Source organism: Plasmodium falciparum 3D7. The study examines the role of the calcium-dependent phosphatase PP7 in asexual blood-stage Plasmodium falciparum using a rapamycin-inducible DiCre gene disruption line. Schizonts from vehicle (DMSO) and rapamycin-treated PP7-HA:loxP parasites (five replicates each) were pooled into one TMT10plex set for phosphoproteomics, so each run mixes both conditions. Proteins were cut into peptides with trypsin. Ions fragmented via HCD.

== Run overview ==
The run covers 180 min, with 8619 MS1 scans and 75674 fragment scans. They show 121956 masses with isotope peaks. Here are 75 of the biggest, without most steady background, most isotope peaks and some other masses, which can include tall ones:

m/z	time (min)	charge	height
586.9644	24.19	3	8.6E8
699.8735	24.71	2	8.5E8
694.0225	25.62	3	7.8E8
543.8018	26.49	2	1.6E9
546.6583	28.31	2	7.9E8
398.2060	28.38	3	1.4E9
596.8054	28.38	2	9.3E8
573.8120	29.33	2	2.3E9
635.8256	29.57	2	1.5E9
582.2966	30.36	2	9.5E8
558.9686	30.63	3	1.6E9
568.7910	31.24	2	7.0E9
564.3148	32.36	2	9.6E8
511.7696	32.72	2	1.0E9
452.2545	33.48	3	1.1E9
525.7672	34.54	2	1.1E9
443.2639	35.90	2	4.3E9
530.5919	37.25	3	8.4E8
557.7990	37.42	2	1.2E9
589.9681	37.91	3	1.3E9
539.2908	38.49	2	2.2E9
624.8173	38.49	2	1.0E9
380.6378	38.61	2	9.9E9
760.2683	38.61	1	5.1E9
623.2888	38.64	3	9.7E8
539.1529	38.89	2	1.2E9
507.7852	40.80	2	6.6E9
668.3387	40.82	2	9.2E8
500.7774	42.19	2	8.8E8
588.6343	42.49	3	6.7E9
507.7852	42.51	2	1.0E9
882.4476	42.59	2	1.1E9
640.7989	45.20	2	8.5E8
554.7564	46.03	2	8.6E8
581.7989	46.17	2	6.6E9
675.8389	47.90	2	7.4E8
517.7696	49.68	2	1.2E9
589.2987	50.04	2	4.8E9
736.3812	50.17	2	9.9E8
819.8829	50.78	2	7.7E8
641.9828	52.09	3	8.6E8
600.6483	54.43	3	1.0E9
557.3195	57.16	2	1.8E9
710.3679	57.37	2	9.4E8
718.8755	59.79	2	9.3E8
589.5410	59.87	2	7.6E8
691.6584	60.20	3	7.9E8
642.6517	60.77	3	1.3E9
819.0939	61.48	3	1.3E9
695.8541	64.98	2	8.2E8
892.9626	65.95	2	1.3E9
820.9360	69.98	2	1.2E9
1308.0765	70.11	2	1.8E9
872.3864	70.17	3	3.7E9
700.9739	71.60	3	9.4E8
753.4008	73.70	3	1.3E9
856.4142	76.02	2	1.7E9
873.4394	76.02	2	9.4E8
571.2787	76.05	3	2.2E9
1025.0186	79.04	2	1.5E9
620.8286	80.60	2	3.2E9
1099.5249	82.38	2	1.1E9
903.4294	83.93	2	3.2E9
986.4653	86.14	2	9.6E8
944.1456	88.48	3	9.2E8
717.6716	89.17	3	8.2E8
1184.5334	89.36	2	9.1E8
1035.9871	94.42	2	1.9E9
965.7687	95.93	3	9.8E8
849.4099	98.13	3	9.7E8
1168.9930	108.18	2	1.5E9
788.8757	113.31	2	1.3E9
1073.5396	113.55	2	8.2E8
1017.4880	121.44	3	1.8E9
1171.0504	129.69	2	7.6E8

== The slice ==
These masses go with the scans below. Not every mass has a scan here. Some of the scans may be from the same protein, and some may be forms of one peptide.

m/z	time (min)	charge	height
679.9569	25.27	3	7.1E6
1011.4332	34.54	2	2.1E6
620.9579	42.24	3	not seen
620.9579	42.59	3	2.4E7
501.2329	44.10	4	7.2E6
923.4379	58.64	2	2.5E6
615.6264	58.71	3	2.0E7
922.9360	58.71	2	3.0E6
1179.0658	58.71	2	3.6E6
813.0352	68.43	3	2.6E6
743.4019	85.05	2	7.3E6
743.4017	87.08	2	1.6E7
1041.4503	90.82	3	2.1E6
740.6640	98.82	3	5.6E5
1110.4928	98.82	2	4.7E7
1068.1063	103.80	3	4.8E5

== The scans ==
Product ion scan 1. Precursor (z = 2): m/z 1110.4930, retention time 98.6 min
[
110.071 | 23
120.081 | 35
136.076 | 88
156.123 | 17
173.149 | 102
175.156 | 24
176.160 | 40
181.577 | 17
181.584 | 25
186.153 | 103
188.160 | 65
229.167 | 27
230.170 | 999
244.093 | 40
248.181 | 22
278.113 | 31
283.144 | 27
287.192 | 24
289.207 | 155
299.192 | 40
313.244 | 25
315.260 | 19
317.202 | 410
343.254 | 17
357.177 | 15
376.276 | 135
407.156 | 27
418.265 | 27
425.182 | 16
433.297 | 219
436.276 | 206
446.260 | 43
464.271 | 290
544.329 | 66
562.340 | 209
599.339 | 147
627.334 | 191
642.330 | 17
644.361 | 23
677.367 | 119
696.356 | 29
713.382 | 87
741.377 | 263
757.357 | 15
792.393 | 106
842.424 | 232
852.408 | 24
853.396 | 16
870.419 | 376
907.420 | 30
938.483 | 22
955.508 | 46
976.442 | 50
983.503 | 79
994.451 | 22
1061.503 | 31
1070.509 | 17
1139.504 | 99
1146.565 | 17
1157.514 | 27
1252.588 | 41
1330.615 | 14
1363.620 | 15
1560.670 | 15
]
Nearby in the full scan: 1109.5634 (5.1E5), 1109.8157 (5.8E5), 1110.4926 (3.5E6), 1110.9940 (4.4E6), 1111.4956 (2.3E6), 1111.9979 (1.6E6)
Proposed peptide: (+229.16)-SFYNEIYS(+79.97)DDDEGK(+229.16) (confident)
From: DNA endonuclease activator Ctp1 C-terminal domain-containing protein (PF3D7_1031300, Q8IJ92)
Marked peaks:
* 230.170 = cleaved tag
* 317.202 = b1
* 870.419 = b5
* 464.271 = b2
* 741.377 = b4
* 842.424 = a5
* 433.297 = y2
* 562.340 = y3
* 436.276 = a2
* 627.334 = b3
* 289.207 = a1
* 599.339 = a3
* 376.276 = y1
* 677.367 = y4
* 792.393 = y5
* 1139.504 = y8-H3PO4
* 136.076 = imm. Y
* 713.382 = a4
* 983.503 = b6
* 544.329 = y3-H2O
* 976.442 = y7-H3PO4
* 955.508 = a6
* 446.260 = b2-H2O
* 1252.588 = y9-H3PO4
* 244.093 = NE internal
* 120.081 = imm. F
* 278.113 = YN internal
* 1061.503 = precursor-H3PO4 2+
* 907.420 = y6
* 407.156 = YNE internal
* 852.408 = b5-H2O
* 1146.565 = b7
* 853.396 = b5-NH3
* 425.182 = FYN internal
* 357.177 = NEI internal
* 1560.670 = b11-H3PO4
* 1330.615 = b9-H3PO4

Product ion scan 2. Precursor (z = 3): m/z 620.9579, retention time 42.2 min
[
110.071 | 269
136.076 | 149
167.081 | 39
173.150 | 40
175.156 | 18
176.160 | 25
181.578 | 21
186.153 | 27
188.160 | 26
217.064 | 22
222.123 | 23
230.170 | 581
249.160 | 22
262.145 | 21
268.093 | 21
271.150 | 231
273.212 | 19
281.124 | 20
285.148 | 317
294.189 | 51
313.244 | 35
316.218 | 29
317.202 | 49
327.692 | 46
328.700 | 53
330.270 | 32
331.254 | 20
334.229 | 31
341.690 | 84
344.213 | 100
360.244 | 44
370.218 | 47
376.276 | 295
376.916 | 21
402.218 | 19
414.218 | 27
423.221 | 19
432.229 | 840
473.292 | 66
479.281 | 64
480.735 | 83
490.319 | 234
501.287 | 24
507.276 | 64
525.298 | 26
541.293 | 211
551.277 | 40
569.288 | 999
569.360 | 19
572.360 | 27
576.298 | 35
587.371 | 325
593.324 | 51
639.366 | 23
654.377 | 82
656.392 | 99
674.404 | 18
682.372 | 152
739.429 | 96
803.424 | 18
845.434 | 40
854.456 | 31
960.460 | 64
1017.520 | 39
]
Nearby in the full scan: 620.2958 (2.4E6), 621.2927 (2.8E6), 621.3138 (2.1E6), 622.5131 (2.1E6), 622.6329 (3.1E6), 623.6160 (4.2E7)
Proposed peptide: (+229.16)-SDHIYDM(+15.99)S(+79.97)PNK(+229.16) (confident)
From: DNA endonuclease activator Ctp1 C-terminal domain-containing protein (PF3D7_1031300, Q8IJ92)
Marked peaks:
* 569.288 = b3
* 432.229 = b2
* 230.170 = cleaved tag
* 587.371 = y3
* 285.148 = b3 2+
* 376.276 = y1
* 110.071 = imm. H
* 490.319 = y2
* 541.293 = a3
* 682.372 = b4
* 136.076 = imm. Y
* 656.392 = y4-H3PO4
* 341.690 = b4 2+
* 480.735 = b6 2+
* 654.377 = a4
* 473.292 = y2-NH3
* 960.460 = b6
* 328.700 = y4-H3PO4 2+
* 294.189 = y3 2+
* 317.202 = b1
* 551.277 = b3-H2O
* 845.434 = b5
* 414.218 = b2-H2O
* 423.221 = b5 2+
* 569.360 = y3-H2O
* 402.218 = y5-H3PO4 2+
* 803.424 = y5-H3PO4

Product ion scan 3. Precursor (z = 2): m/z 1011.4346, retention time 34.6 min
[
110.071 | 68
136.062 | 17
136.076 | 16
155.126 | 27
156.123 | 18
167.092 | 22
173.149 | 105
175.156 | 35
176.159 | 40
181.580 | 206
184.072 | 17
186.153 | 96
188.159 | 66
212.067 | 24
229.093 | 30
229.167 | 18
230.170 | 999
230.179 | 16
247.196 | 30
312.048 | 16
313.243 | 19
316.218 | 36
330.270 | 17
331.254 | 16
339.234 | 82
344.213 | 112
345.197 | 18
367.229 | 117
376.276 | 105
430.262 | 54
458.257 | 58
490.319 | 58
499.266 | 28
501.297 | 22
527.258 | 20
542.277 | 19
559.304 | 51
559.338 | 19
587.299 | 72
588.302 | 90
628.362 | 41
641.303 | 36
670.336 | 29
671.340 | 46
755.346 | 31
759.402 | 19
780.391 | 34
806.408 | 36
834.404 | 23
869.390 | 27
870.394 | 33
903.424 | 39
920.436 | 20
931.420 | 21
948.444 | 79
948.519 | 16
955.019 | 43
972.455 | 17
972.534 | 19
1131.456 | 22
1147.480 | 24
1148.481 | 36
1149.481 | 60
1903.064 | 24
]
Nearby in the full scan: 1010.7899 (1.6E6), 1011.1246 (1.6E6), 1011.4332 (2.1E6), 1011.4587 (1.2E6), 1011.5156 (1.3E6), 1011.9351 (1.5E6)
Proposed peptide: (+229.16)-HC(+57.02)NNNYDMSS(+79.97)NK(+229.16) (likely) / (+229.16)-HC(+57.02)NNNYDMS(+79.97)SNK(+229.16) (unlikely)
The doubt is over which residue is modified.
From: DNA endonuclease activator Ctp1 C-terminal domain-containing protein (PF3D7_1031300, Q8IJ92)
Marked peaks under the best match:
* 230.170 = cleaved tag
* 367.229 = b1
* 376.276 = y1
* 339.234 = a1
* 110.071 = imm. H
* 490.319 = y2
* 641.303 = b3
* 755.346 = b4
* 499.266 = a2
* 869.390 = b5
* 1147.480 = b7
* 527.258 = b2
* 559.338 = y3-H3PO4
* 136.076 = imm. Y

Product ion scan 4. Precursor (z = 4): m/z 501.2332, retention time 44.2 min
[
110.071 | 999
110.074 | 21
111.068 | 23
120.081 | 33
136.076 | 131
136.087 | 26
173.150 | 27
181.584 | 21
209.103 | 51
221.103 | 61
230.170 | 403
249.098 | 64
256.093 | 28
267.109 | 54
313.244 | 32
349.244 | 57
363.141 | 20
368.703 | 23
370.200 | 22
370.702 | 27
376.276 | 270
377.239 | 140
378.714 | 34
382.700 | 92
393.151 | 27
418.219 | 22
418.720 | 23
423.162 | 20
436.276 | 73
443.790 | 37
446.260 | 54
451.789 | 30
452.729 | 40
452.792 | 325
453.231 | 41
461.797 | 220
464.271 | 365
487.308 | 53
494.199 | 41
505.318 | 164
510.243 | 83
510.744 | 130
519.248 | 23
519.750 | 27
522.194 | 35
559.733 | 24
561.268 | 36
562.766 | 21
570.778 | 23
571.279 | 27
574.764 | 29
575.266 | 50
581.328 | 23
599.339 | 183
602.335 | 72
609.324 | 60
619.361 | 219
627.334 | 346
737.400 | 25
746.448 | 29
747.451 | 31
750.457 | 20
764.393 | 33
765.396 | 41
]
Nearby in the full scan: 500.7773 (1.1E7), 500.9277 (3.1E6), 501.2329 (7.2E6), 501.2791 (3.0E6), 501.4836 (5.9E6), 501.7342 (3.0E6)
Proposed peptide: (+229.16)-FSYHAS(+79.97)DEHNEK(+229.16) (confident)
From: DNA endonuclease activator Ctp1 C-terminal domain-containing protein (PF3D7_1031300, Q8IJ92)
Marked peaks:
* 110.071 = imm. H
* 230.170 = cleaved tag
* 464.271 = b2
* 627.334 = b3
* 376.276 = y1
* 619.361 = y3
* 599.339 = a3
* 505.318 = y2
* 377.239 = b1
* 136.076 = imm. Y
* 382.700 = b4 2+
* 510.243 = b7-H3PO4 2+
* 436.276 = a2
* 602.335 = y3-NH3
* 249.098 = EH-H2O internal
* 609.324 = b3-H2O
* 349.244 = a1
* 267.109 = EH internal
* 446.260 = b2-H2O
* 487.308 = y2-H2O
* 209.103 = HA internal
* 453.231 = b6-H3PO4 2+ M+1
* 452.729 = b6-H3PO4 2+
* 378.714 = y4 2+
* 764.393 = b4
* 120.081 = imm. F
* 574.764 = b8-H3PO4 2+
* 571.279 = y8-H3PO4 2+ M+1
* 418.720 = b5 2+ M+1
* 570.778 = y8-H3PO4 2+
* 418.219 = b5 2+
* 370.200 = y4-NH3 2+

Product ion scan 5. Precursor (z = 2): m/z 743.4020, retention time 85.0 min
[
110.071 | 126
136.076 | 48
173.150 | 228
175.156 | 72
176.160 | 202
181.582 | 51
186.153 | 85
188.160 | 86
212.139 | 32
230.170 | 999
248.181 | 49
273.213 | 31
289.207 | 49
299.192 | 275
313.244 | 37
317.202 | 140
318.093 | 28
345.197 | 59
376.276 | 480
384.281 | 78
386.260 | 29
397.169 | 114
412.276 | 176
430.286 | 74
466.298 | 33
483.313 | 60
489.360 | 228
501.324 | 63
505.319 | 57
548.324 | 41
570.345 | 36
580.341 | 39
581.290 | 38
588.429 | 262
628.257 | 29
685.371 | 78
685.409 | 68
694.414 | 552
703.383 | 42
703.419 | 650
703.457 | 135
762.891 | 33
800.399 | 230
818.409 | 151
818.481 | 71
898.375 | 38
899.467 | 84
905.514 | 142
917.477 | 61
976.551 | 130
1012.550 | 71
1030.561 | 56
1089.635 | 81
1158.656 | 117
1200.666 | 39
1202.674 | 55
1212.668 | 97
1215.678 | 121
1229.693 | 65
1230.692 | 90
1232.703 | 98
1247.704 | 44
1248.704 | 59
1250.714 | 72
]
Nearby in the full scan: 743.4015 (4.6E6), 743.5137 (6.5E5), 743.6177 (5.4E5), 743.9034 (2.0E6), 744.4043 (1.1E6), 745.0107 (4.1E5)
Proposed peptide: (+229.16)-S(+79.97)LASDDVLK(+229.16) (confident)
From: 60S ribosomal protein L27 (PF3D7_1460700, Q8IKM5)
Marked peaks:
* 230.170 = cleaved tag
* 694.414 = precursor-H3PO4 2+
* 376.276 = y1
* 588.429 = y3
* 800.399 = b6-H3PO4
* 489.360 = y2
* 412.276 = b2-H3PO4
* 905.514 = y6
* 703.457 = y4
* 976.551 = y7
* 397.169 = b1
* 899.467 = b7-H3PO4
* 1089.635 = y8
* 685.371 = b5-H3PO4
* 818.481 = y5
* 1012.550 = b8-H3PO4
* 483.313 = b3-H3PO4
* 898.375 = b6
* 581.290 = b3
* 570.345 = b4-H3PO4
* 318.093 = SDD internal

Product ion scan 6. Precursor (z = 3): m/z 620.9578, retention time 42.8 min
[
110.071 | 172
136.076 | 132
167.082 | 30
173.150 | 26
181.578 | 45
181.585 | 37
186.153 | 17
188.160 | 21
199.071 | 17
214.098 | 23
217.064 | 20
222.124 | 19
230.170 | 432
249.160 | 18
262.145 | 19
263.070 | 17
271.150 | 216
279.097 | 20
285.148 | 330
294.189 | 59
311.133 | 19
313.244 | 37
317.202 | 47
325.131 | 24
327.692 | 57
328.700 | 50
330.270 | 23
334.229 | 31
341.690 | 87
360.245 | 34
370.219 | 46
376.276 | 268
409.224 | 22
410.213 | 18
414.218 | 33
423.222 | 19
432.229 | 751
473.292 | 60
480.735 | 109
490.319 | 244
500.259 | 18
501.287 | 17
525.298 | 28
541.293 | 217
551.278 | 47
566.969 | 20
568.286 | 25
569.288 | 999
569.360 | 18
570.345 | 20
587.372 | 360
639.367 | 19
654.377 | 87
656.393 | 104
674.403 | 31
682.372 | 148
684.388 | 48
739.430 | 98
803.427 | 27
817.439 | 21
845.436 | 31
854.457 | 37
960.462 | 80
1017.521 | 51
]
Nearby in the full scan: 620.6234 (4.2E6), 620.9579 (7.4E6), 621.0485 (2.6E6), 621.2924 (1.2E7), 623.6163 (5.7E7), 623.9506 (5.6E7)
Same precursor as scan 2. Recurring here: that scan's b5, b5 2+, b6, b6 2+, y1, y2, y3 and y3 2+.
Proposed peptide: (+229.16)-SDHIYDM(+15.99)S(+79.97)PNK(+229.16) (confident)
From: DNA endonuclease activator Ctp1 C-terminal domain-containing protein (PF3D7_1031300, Q8IJ92)
Marked peaks:
* 569.288 = b3
* 432.229 = b2
* 230.170 = cleaved tag
* 587.372 = y3
* 285.148 = b3 2+
* 376.276 = y1
* 490.319 = y2
* 541.293 = a3
* 110.071 = imm. H
* 682.372 = b4
* 136.076 = imm. Y
* 480.735 = b6 2+
* 656.393 = y4-H3PO4
* 341.690 = b4 2+
* 654.377 = a4
* 960.462 = b6
* 473.292 = y2-NH3
* 294.189 = y3 2+
* 328.700 = y4-H3PO4 2+
* 317.202 = b1
* 551.278 = b3-H2O
* 414.218 = b2-H2O
* 845.436 = b5
* 803.427 = y5-H3PO4
* 817.439 = a5
* 279.097 = YD internal
* 570.345 = y3-NH3
* 423.222 = b5 2+
* 569.360 = y3-H2O
* 263.070 = DM(+15.99) internal

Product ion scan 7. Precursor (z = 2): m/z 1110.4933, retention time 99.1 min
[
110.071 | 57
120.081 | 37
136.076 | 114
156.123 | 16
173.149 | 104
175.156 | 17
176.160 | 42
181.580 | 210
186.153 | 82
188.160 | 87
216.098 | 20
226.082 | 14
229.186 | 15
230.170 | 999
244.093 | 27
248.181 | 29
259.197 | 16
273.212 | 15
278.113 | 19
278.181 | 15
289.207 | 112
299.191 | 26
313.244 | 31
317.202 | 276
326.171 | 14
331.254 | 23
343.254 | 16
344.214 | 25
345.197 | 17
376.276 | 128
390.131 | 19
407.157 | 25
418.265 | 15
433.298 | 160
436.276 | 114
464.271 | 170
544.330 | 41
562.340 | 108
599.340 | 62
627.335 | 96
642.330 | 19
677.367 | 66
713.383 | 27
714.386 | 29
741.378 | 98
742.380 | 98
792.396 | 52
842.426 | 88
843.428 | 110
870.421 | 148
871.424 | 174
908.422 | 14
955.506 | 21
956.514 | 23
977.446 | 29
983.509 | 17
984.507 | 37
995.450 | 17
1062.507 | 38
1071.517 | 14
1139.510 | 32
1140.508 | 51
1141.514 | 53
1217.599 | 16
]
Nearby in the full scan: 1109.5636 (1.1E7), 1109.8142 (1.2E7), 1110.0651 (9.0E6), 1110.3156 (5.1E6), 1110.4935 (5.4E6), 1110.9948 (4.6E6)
Same precursor as scan 1. Recurring here: scan 1's b4, b5, b6, y1, y2, y3, y4 and y5.
Proposed peptide: (+229.16)-SFYNEIYS(+79.97)DDDEGK(+229.16) (probable) / (+229.16)-SFYNEIY(+79.97)SDDDEGK(+229.16) (unlikely)
The doubt is over which residue is modified.
From: DNA endonuclease activator Ctp1 C-terminal domain-containing protein (PF3D7_1031300, Q8IJ92)
Marked peaks under the best match:
* 230.170 = cleaved tag
* 317.202 = b1
* 464.271 = b2
* 433.298 = y2
* 870.421 = b5
* 376.276 = y1
* 136.076 = imm. Y
* 436.276 = a2
* 289.207 = a1
* 562.340 = y3
* 741.378 = b4
* 627.335 = b3
* 842.426 = a5
* 677.367 = y4
* 599.340 = a3
* 792.396 = y5
* 544.330 = y3-H2O
* 120.081 = imm. F
* 1139.510 = y8-H3PO4
* 713.383 = a4
* 407.157 = YNE internal
* 956.514 = a6 M+1
* 955.506 = a6
* 983.509 = b6

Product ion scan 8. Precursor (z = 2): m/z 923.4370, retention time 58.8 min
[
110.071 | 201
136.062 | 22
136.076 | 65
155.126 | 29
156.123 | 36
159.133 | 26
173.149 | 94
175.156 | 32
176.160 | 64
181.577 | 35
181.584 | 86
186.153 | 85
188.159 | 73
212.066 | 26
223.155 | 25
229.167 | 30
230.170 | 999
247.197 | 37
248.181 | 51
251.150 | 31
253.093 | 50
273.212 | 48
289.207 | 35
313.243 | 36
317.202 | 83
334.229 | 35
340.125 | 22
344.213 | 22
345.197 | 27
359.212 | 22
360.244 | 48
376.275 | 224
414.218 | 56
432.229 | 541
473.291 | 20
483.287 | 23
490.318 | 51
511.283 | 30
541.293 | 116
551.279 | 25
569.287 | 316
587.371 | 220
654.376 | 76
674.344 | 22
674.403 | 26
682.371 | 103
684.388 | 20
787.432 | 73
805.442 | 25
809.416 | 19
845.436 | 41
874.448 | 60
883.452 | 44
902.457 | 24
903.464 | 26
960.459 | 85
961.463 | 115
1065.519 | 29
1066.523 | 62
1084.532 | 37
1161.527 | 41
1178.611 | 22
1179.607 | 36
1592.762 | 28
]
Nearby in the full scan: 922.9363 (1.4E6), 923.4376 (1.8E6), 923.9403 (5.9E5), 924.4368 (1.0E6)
Proposed peptide: (+229.16)-SDHIYDMS(+79.97)PNK(+229.16) via the M+1 peak (confident)
From: DNA endonuclease activator Ctp1 C-terminal domain-containing protein (PF3D7_1031300, Q8IJ92)
Marked peaks:
* 230.170 = cleaved tag
* 432.229 = b2
* 569.287 = b3
* 376.275 = y1
* 587.371 = y3
* 110.071 = imm. H
* 541.293 = a3
* 961.463 = b6 M+1
* 682.371 = b4
* 960.459 = b6
* 317.202 = b1
* 654.376 = a4
* 787.432 = y5-H3PO4
* 136.076 = imm. Y
* 1066.523 = y7-H3PO4 M+1
* 414.218 = b2-H2O
* 490.318 = y2
* 253.093 = DH internal
* 845.436 = b5
* 1179.607 = y8-H3PO4 M+1
* 289.207 = a1
* 251.150 = HI internal
* 1065.519 = y7-H3PO4
* 903.464 = y6-H3PO4 M+1
* 551.279 = b3-H2O
* 223.155 = HI-CO internal
* 902.457 = y6-H3PO4
* 1178.611 = y8-H3PO4
* 473.291 = y2-NH3

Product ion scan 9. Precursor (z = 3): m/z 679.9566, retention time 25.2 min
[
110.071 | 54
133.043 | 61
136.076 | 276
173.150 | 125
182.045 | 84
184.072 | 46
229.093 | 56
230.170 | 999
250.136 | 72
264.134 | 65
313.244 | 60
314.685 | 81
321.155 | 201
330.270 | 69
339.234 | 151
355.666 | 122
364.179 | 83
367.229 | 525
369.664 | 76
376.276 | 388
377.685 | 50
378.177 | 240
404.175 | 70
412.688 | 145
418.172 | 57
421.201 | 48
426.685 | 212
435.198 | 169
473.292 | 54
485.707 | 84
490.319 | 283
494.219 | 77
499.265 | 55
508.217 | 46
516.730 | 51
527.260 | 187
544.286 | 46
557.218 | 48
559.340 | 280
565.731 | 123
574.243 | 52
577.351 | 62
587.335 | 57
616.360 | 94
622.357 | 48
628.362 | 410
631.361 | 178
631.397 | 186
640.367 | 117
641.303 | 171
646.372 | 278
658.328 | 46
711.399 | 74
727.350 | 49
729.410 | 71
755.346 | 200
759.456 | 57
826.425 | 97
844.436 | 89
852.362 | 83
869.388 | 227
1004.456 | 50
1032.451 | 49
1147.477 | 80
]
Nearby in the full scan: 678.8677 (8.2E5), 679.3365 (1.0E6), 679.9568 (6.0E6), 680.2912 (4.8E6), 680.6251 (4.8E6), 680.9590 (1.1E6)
Proposed peptide: (+229.16)-HC(+57.02)NNNYDM(+15.99)S(+79.97)SNK(+229.16) (likely) / (+229.16)-HC(+57.02)NNNYDM(+15.99)SS(+79.97)NK(+229.16) (unlikely)
The doubt is over which residue is modified.
From: DNA endonuclease activator Ctp1 C-terminal domain-containing protein (PF3D7_1031300, Q8IJ92)
Marked peaks under the best match:
* 230.170 = cleaved tag
* 367.229 = b1
* 376.276 = y1
* 490.319 = y2
* 559.340 = y3-H2O
* 646.372 = y4-H3PO4
* 136.076 = imm. Y
* 378.177 = b4 2+
* 869.388 = b5
* 426.685 = b5-NH3 2+
* 321.155 = b3 2+
* 755.346 = b4
* 527.260 = b2
* 641.303 = b3
* 435.198 = b5 2+
* 339.234 = a1
* 565.731 = b7-NH3 2+
* 852.362 = b5-NH3
* 1147.477 = b7
* 369.664 = b4-NH3 2+
* 264.134 = b2 2+
* 577.351 = y3
* 133.043 = imm. C(cam)
* 229.093 = NN internal
* 499.265 = a2
* 473.292 = y2-NH3
* 110.071 = imm. H
* 574.243 = b7 2+
* 516.730 = b6 2+
* 1004.456 = a6
* 727.350 = a4
* 1032.451 = b6
* 508.217 = b6-NH3 2+

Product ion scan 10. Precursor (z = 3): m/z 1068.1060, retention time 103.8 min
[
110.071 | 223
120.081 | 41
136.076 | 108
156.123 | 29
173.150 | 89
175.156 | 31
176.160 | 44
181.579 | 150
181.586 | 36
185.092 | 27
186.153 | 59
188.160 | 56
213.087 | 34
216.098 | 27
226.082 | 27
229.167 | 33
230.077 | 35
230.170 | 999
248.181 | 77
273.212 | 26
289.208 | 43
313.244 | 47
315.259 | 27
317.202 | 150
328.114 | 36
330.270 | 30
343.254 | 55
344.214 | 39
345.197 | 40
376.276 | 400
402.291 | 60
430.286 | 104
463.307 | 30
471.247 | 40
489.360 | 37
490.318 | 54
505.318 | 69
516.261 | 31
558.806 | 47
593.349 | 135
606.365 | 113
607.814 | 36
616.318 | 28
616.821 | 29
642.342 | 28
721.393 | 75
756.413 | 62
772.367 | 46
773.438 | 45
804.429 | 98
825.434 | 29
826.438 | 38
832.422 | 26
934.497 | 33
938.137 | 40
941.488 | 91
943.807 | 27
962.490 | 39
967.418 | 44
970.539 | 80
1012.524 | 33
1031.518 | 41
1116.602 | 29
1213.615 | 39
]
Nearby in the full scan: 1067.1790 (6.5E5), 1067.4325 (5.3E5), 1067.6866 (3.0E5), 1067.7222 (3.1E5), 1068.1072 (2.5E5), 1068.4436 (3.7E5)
Proposed peptide: (+229.16)-SIYYS(+79.97)HS(+79.97)LS(+79.97)PTC(+57.02)LNAHT(+79.97)DTEK(+229.16) (possible) / (+229.16)-SIYYS(+79.97)HSLS(+79.97)PT(+79.97)C(+57.02)LNAHT(+79.97)DTEK(+229.16) (unlikely) / (+229.16)-SIYYS(+79.97)HS(+79.97)LSPT(+79.97)C(+57.02)LNAHT(+79.97)DTEK(+229.16) (unlikely) / (+229.16)-SIYYSHS(+79.97)LS(+79.97)PT(+79.97)C(+57.02)LNAHT(+79.97)DTEK(+229.16) (unlikely)
The doubt is over which residue is modified.
From: DNA endonuclease activator Ctp1 C-terminal domain-containing protein (PF3D7_1031300, Q8IJ92)
Marked peaks under the best match:
* 230.170 = cleaved tag
* 376.276 = y1
* 110.071 = imm. H
* 317.202 = b1
* 593.349 = b3
* 606.365 = y3
* 136.076 = imm. Y
* 430.286 = b2
* 804.429 = y5-H3PO4
* 941.488 = y6-H3PO4
* 721.393 = y4
* 505.318 = y2
* 756.413 = b4
* 402.291 = a2
* 289.208 = a1
* 471.247 = y6-H3PO4 2+
* 962.490 = b6-H3PO4
* 1012.524 = y7-H3PO4
* 825.434 = b5-H3PO4

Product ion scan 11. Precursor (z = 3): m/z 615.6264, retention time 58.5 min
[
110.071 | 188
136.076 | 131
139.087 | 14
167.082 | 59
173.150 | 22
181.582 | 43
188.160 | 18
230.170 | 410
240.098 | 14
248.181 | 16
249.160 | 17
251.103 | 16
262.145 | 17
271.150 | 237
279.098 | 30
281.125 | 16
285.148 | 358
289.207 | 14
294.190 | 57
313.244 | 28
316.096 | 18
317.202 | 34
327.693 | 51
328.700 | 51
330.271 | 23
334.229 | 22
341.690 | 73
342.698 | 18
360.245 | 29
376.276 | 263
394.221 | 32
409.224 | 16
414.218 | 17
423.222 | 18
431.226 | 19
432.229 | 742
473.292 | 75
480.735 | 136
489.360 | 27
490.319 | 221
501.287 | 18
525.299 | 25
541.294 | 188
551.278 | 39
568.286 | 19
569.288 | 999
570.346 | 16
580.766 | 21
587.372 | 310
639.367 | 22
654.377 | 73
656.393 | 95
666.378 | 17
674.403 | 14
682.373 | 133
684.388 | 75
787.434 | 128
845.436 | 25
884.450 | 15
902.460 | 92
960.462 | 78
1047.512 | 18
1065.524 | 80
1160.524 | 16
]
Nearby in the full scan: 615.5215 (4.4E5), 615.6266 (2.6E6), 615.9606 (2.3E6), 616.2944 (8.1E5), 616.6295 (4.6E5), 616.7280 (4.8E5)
Compared with scan 6, this peptide measures about 15.99 Da lighter. Recurring here: scan 6's b5, b5 2+, b6, b6 2+, y1, y2, y3 and y3 2+.
Proposed peptide: (+229.16)-SDHIYDMS(+79.97)PNK(+229.16) (confident)
From: DNA endonuclease activator Ctp1 C-terminal domain-containing protein (PF3D7_1031300, Q8IJ92)
Marked peaks:
* 569.288 = b3
* 432.229 = b2
* 230.170 = cleaved tag
* 285.148 = b3 2+
* 587.372 = y3
* 376.276 = y1
* 490.319 = y2
* 110.071 = imm. H
* 541.294 = a3
* 480.735 = b6 2+
* 682.373 = b4
* 136.076 = imm. Y
* 787.434 = y5-H3PO4
* 656.393 = y4-H3PO4
* 902.460 = y6-H3PO4
* 1065.524 = y7-H3PO4
* 960.462 = b6
* 473.292 = y2-NH3
* 654.377 = a4
* 341.690 = b4 2+
* 294.190 = y3 2+
* 328.700 = y4-H3PO4 2+
* 551.278 = b3-H2O
* 317.202 = b1
* 394.221 = y5-H3PO4 2+
* 279.098 = YD internal
* 845.436 = b5
* 580.766 = b8-H3PO4 2+
* 423.222 = b5 2+
* 414.218 = b2-H2O
* 251.103 = YD-CO internal
* 1160.524 = b8-H3PO4
* 570.346 = y3-NH3
* 289.207 = a1

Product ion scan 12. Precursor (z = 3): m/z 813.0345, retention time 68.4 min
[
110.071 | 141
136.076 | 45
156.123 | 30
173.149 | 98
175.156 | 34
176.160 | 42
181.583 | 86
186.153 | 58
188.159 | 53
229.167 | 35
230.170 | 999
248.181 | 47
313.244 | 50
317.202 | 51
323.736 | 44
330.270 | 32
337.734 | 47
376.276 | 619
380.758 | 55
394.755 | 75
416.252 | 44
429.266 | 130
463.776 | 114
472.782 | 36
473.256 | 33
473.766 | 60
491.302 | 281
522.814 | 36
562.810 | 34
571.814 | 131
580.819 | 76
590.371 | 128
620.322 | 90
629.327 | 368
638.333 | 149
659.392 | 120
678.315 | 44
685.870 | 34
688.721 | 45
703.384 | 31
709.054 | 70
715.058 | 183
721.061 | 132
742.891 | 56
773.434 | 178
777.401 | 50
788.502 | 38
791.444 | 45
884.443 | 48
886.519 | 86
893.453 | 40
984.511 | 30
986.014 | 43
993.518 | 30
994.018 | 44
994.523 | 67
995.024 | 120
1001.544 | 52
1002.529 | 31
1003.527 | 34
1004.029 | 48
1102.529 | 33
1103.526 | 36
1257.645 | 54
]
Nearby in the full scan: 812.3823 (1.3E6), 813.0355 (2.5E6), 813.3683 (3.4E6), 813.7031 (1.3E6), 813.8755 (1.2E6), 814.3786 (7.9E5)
Proposed peptide: (+229.16)-SK(+229.16)NS(+79.97)ST(+79.97)DDINS(+79.97)VDK(+229.16) (likely) / (+229.16)-SK(+229.16)NS(+79.97)S(+79.97)TDDINS(+79.97)VDK(+229.16) (unlikely)
The doubt is over which residue is modified.
From: DNA endonuclease activator Ctp1 C-terminal domain-containing protein (PF3D7_1031300, Q8IJ92)
Marked peaks under the best match:
* 230.170 = cleaved tag
* 376.276 = y1
* 491.302 = y2
* 773.434 = y5-H3PO4
* 429.266 = b4-H3PO4 2+
* 590.371 = y3
* 659.392 = y4-H3PO4
* 886.519 = y6-H3PO4
* 394.755 = b3 2+
* 1001.544 = y7-H3PO4
* 317.202 = b1
* 337.734 = b2 2+
* 678.315 = b8-H3PO4 2+
* 788.502 = b3
* 472.782 = b5-H3PO4 2+

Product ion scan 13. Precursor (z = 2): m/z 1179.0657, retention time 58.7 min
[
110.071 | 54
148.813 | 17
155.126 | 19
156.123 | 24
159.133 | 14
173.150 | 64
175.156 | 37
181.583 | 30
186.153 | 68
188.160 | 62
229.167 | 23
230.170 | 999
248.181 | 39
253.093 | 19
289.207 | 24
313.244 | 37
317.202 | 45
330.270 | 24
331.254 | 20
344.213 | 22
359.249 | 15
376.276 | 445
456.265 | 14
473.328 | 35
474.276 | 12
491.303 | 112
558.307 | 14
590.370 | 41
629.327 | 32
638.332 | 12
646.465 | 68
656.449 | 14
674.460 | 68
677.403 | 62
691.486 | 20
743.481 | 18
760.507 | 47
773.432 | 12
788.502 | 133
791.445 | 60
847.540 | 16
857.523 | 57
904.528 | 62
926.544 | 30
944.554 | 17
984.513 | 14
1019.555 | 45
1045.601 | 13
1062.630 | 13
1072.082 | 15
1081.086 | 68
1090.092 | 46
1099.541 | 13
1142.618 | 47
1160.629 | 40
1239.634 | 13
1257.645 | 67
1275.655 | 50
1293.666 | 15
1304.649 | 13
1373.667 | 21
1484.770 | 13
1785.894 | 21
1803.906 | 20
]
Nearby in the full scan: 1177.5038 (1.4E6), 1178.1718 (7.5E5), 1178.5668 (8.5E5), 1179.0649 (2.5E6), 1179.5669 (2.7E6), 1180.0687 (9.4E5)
Proposed peptide: (+229.16)-SK(+229.16)NS(+79.97)ST(+79.97)DDINSVDK(+229.16) (probable) / (+229.16)-SK(+229.16)NS(+79.97)S(+79.97)TDDINSVDK(+229.16) (unlikely)
The doubt is over which residue is modified.
From: DNA endonuclease activator Ctp1 C-terminal domain-containing protein (PF3D7_1031300, Q8IJ92)
Marked peaks under the best match:
* 230.170 = cleaved tag
* 376.276 = y1
* 788.502 = b3
* 491.303 = y2
* 646.465 = a2
* 674.460 = b2
* 677.403 = y4
* 904.528 = y6
* 791.445 = y5
* 857.523 = b4-H3PO4
* 760.507 = a3
* 1019.555 = y7
* 317.202 = b1
* 590.370 = y3
* 289.207 = a1
* 944.554 = b5-H3PO4
* 359.249 = y1-NH3
* 656.449 = b2-H2O
* 1304.649 = y10-H3PO4
* 773.432 = y5-H2O
* 474.276 = y2-NH3

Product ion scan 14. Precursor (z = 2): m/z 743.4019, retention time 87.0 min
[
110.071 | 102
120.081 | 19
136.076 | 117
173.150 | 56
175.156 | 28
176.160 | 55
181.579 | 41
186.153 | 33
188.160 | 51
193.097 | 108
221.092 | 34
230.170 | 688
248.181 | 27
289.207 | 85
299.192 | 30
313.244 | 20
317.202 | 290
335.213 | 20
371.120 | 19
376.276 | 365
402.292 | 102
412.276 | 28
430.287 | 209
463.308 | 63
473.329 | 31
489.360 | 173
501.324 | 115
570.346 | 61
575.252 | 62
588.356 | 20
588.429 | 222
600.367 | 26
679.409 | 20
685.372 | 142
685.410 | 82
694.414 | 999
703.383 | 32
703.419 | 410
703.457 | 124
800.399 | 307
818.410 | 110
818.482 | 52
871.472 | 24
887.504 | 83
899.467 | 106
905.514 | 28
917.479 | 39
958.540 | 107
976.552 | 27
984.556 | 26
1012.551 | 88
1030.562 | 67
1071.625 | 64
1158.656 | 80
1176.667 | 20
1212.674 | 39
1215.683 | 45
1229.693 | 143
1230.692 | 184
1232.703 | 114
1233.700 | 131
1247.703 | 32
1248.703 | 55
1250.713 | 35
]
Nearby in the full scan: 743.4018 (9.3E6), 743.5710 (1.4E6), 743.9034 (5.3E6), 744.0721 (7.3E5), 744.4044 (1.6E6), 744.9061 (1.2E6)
The same precursor as scan 5, but 2 min later. A modification may sit on another residue here, which would move the fragments between the two sites. Shared peaks include that scan's y1, y2, y3, y4 and y5.
Proposed peptide: (+229.16)-SLAS(+79.97)DDVLK(+229.16) (confident)
From: 60S ribosomal protein L27 (PF3D7_1460700, Q8IKM5)
Marked peaks:
* 694.414 = precursor-H3PO4 2+
* 230.170 = cleaved tag
* 376.276 = y1
* 800.399 = b6-H3PO4
* 317.202 = b1
* 588.429 = y3
* 430.287 = b2
* 489.360 = y2
* 685.372 = b5-H3PO4
* 703.457 = y4
* 501.324 = b3
* 958.540 = y7-H3PO4
* 899.467 = b7-H3PO4
* 402.292 = a2
* 1012.551 = b8-H3PO4
* 289.207 = a1
* 887.504 = y6-H3PO4
* 1071.625 = y8-H3PO4
* 570.346 = b4-H3PO4
* 818.482 = y5
* 473.329 = a3
* 412.276 = b2-H2O

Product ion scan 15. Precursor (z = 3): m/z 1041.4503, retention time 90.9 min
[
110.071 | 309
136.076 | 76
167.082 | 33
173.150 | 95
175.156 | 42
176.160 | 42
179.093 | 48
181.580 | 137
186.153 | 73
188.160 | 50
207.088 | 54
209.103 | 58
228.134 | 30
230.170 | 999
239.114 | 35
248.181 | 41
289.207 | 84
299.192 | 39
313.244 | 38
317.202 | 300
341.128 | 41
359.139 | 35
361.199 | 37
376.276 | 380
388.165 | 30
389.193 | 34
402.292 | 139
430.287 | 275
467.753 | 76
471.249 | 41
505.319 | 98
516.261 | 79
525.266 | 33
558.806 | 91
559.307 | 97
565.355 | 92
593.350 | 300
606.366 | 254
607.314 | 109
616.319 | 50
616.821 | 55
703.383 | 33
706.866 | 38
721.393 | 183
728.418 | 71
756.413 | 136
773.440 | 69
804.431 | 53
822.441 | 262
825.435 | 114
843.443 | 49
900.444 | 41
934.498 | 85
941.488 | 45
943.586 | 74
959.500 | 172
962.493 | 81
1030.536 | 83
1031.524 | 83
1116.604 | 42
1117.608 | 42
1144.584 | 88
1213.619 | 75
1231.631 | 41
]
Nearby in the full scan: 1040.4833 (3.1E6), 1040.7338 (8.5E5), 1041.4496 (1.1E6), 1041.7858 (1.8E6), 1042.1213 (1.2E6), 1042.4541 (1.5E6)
Proposed peptide: (+229.16)-SIYYSHS(+79.97)LS(+79.97)PT(+79.97)C(+57.02)LNAHTDTEK(+229.16) (likely) / (+229.16)-SIYYS(+79.97)HSLS(+79.97)PT(+79.97)C(+57.02)LNAHTDTEK(+229.16) (unlikely) / (+229.16)-SIYYS(+79.97)HS(+79.97)LS(+79.97)PTC(+57.02)LNAHTDTEK(+229.16) (unlikely)
The doubt is over which residue is modified.
From: DNA endonuclease activator Ctp1 C-terminal domain-containing protein (PF3D7_1031300, Q8IJ92), if the peptide is right
Marked peaks under the best match:
* 230.170 = cleaved tag
* 376.276 = y1
* 110.071 = imm. H
* 317.202 = b1
* 593.350 = b3
* 430.287 = b2
* 822.441 = y5
* 606.366 = y3
* 721.393 = y4
* 959.500 = y6
* 402.292 = a2
* 756.413 = b4
* 825.435 = b5-H2O
* 505.319 = y2
* 565.355 = a3
* 1144.584 = y8
* 289.207 = a1
* 1030.536 = y7
* 962.493 = b6-H2O
* 136.076 = imm. Y
* 728.418 = a4
* 209.103 = AH internal
* 804.431 = y5-H2O
* 843.443 = b5
* 941.488 = y6-H2O
* 471.249 = y6-H2O 2+
* 361.199 = y4 2+
* 239.114 = HT internal
* 525.266 = b7-H3PO4 2+
* 703.383 = y4-H2O
* 388.165 = C(+57.02)LN internal
* 228.134 = LN internal

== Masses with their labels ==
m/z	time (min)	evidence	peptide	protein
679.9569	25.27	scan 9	(+229.16)-HC(+57.02)NNNYDM(+15.99)S(+79.97)SNK(+229.16) (site uncertain)	DNA endonuclease activator Ctp1 C-terminal domain-containing protein (Q8IJ92)
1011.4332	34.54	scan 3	(+229.16)-HC(+57.02)NNNYDMSS(+79.97)NK(+229.16) (site uncertain)	DNA endonuclease activator Ctp1 C-terminal domain-containing protein (Q8IJ92)
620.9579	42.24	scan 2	(+229.16)-SDHIYDM(+15.99)S(+79.97)PNK(+229.16)	DNA endonuclease activator Ctp1 C-terminal domain-containing protein (Q8IJ92)
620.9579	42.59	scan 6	(+229.16)-SDHIYDM(+15.99)S(+79.97)PNK(+229.16)	DNA endonuclease activator Ctp1 C-terminal domain-containing protein (Q8IJ92)
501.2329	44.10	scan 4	(+229.16)-FSYHAS(+79.97)DEHNEK(+229.16)	DNA endonuclease activator Ctp1 C-terminal domain-containing protein (Q8IJ92)
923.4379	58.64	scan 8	(+229.16)-SDHIYDMS(+79.97)PNK(+229.16) via the M+1 peak	DNA endonuclease activator Ctp1 C-terminal domain-containing protein (Q8IJ92)
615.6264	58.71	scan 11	(+229.16)-SDHIYDMS(+79.97)PNK(+229.16)	DNA endonuclease activator Ctp1 C-terminal domain-containing protein (Q8IJ92)
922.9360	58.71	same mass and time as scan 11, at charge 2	(+229.16)-SDHIYDMS(+79.97)PNK(+229.16)	DNA endonuclease activator Ctp1 C-terminal domain-containing protein (Q8IJ92)
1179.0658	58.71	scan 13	(+229.16)-SK(+229.16)NS(+79.97)ST(+79.97)DDINSVDK(+229.16) (site uncertain)	DNA endonuclease activator Ctp1 C-terminal domain-containing protein (Q8IJ92)
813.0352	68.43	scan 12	(+229.16)-SK(+229.16)NS(+79.97)ST(+79.97)DDINS(+79.97)VDK(+229.16) (site uncertain)	DNA endonuclease activator Ctp1 C-terminal domain-containing protein (Q8IJ92)
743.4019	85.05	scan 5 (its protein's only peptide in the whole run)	(+229.16)-S(+79.97)LASDDVLK(+229.16)	60S ribosomal protein L27 (Q8IKM5) (rests on one peptide)
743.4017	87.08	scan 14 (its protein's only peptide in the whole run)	(+229.16)-SLAS(+79.97)DDVLK(+229.16)	60S ribosomal protein L27 (Q8IKM5) (rests on one peptide)
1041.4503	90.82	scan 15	(+229.16)-SIYYSHS(+79.97)LS(+79.97)PT(+79.97)C(+57.02)LNAHTDTEK(+229.16) (uncertain)	DNA endonuclease activator Ctp1 C-terminal domain-containing protein (Q8IJ92), if the peptide is right
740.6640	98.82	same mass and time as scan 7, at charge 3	(+229.16)-SFYNEIYS(+79.97)DDDEGK(+229.16) (site uncertain)	DNA endonuclease activator Ctp1 C-terminal domain-containing protein (Q8IJ92)
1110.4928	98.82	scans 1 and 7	(+229.16)-SFYNEIYS(+79.97)DDDEGK(+229.16)	DNA endonuclease activator Ctp1 C-terminal domain-containing protein (Q8IJ92)
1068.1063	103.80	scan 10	(+229.16)-SIYYS(+79.97)HS(+79.97)LS(+79.97)PTC(+57.02)LNAHT(+79.97)DTEK(+229.16) (site uncertain)	DNA endonuclease activator Ctp1 C-terminal domain-containing protein (Q8IJ92)

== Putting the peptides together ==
- Scans 1, 2, 3, 4, 6, 7, 8, 9, 10, 11, 12 and 13: 6 peptides of DNA endonuclease activator Ctp1 C-terminal domain-containing protein (PF3D7_1031300, Q8IJ92). These scans cover residues 406-428, 445-456, 711-724, 750-763 and 838-858 of its 919 residues. Scan 15 may belong here too.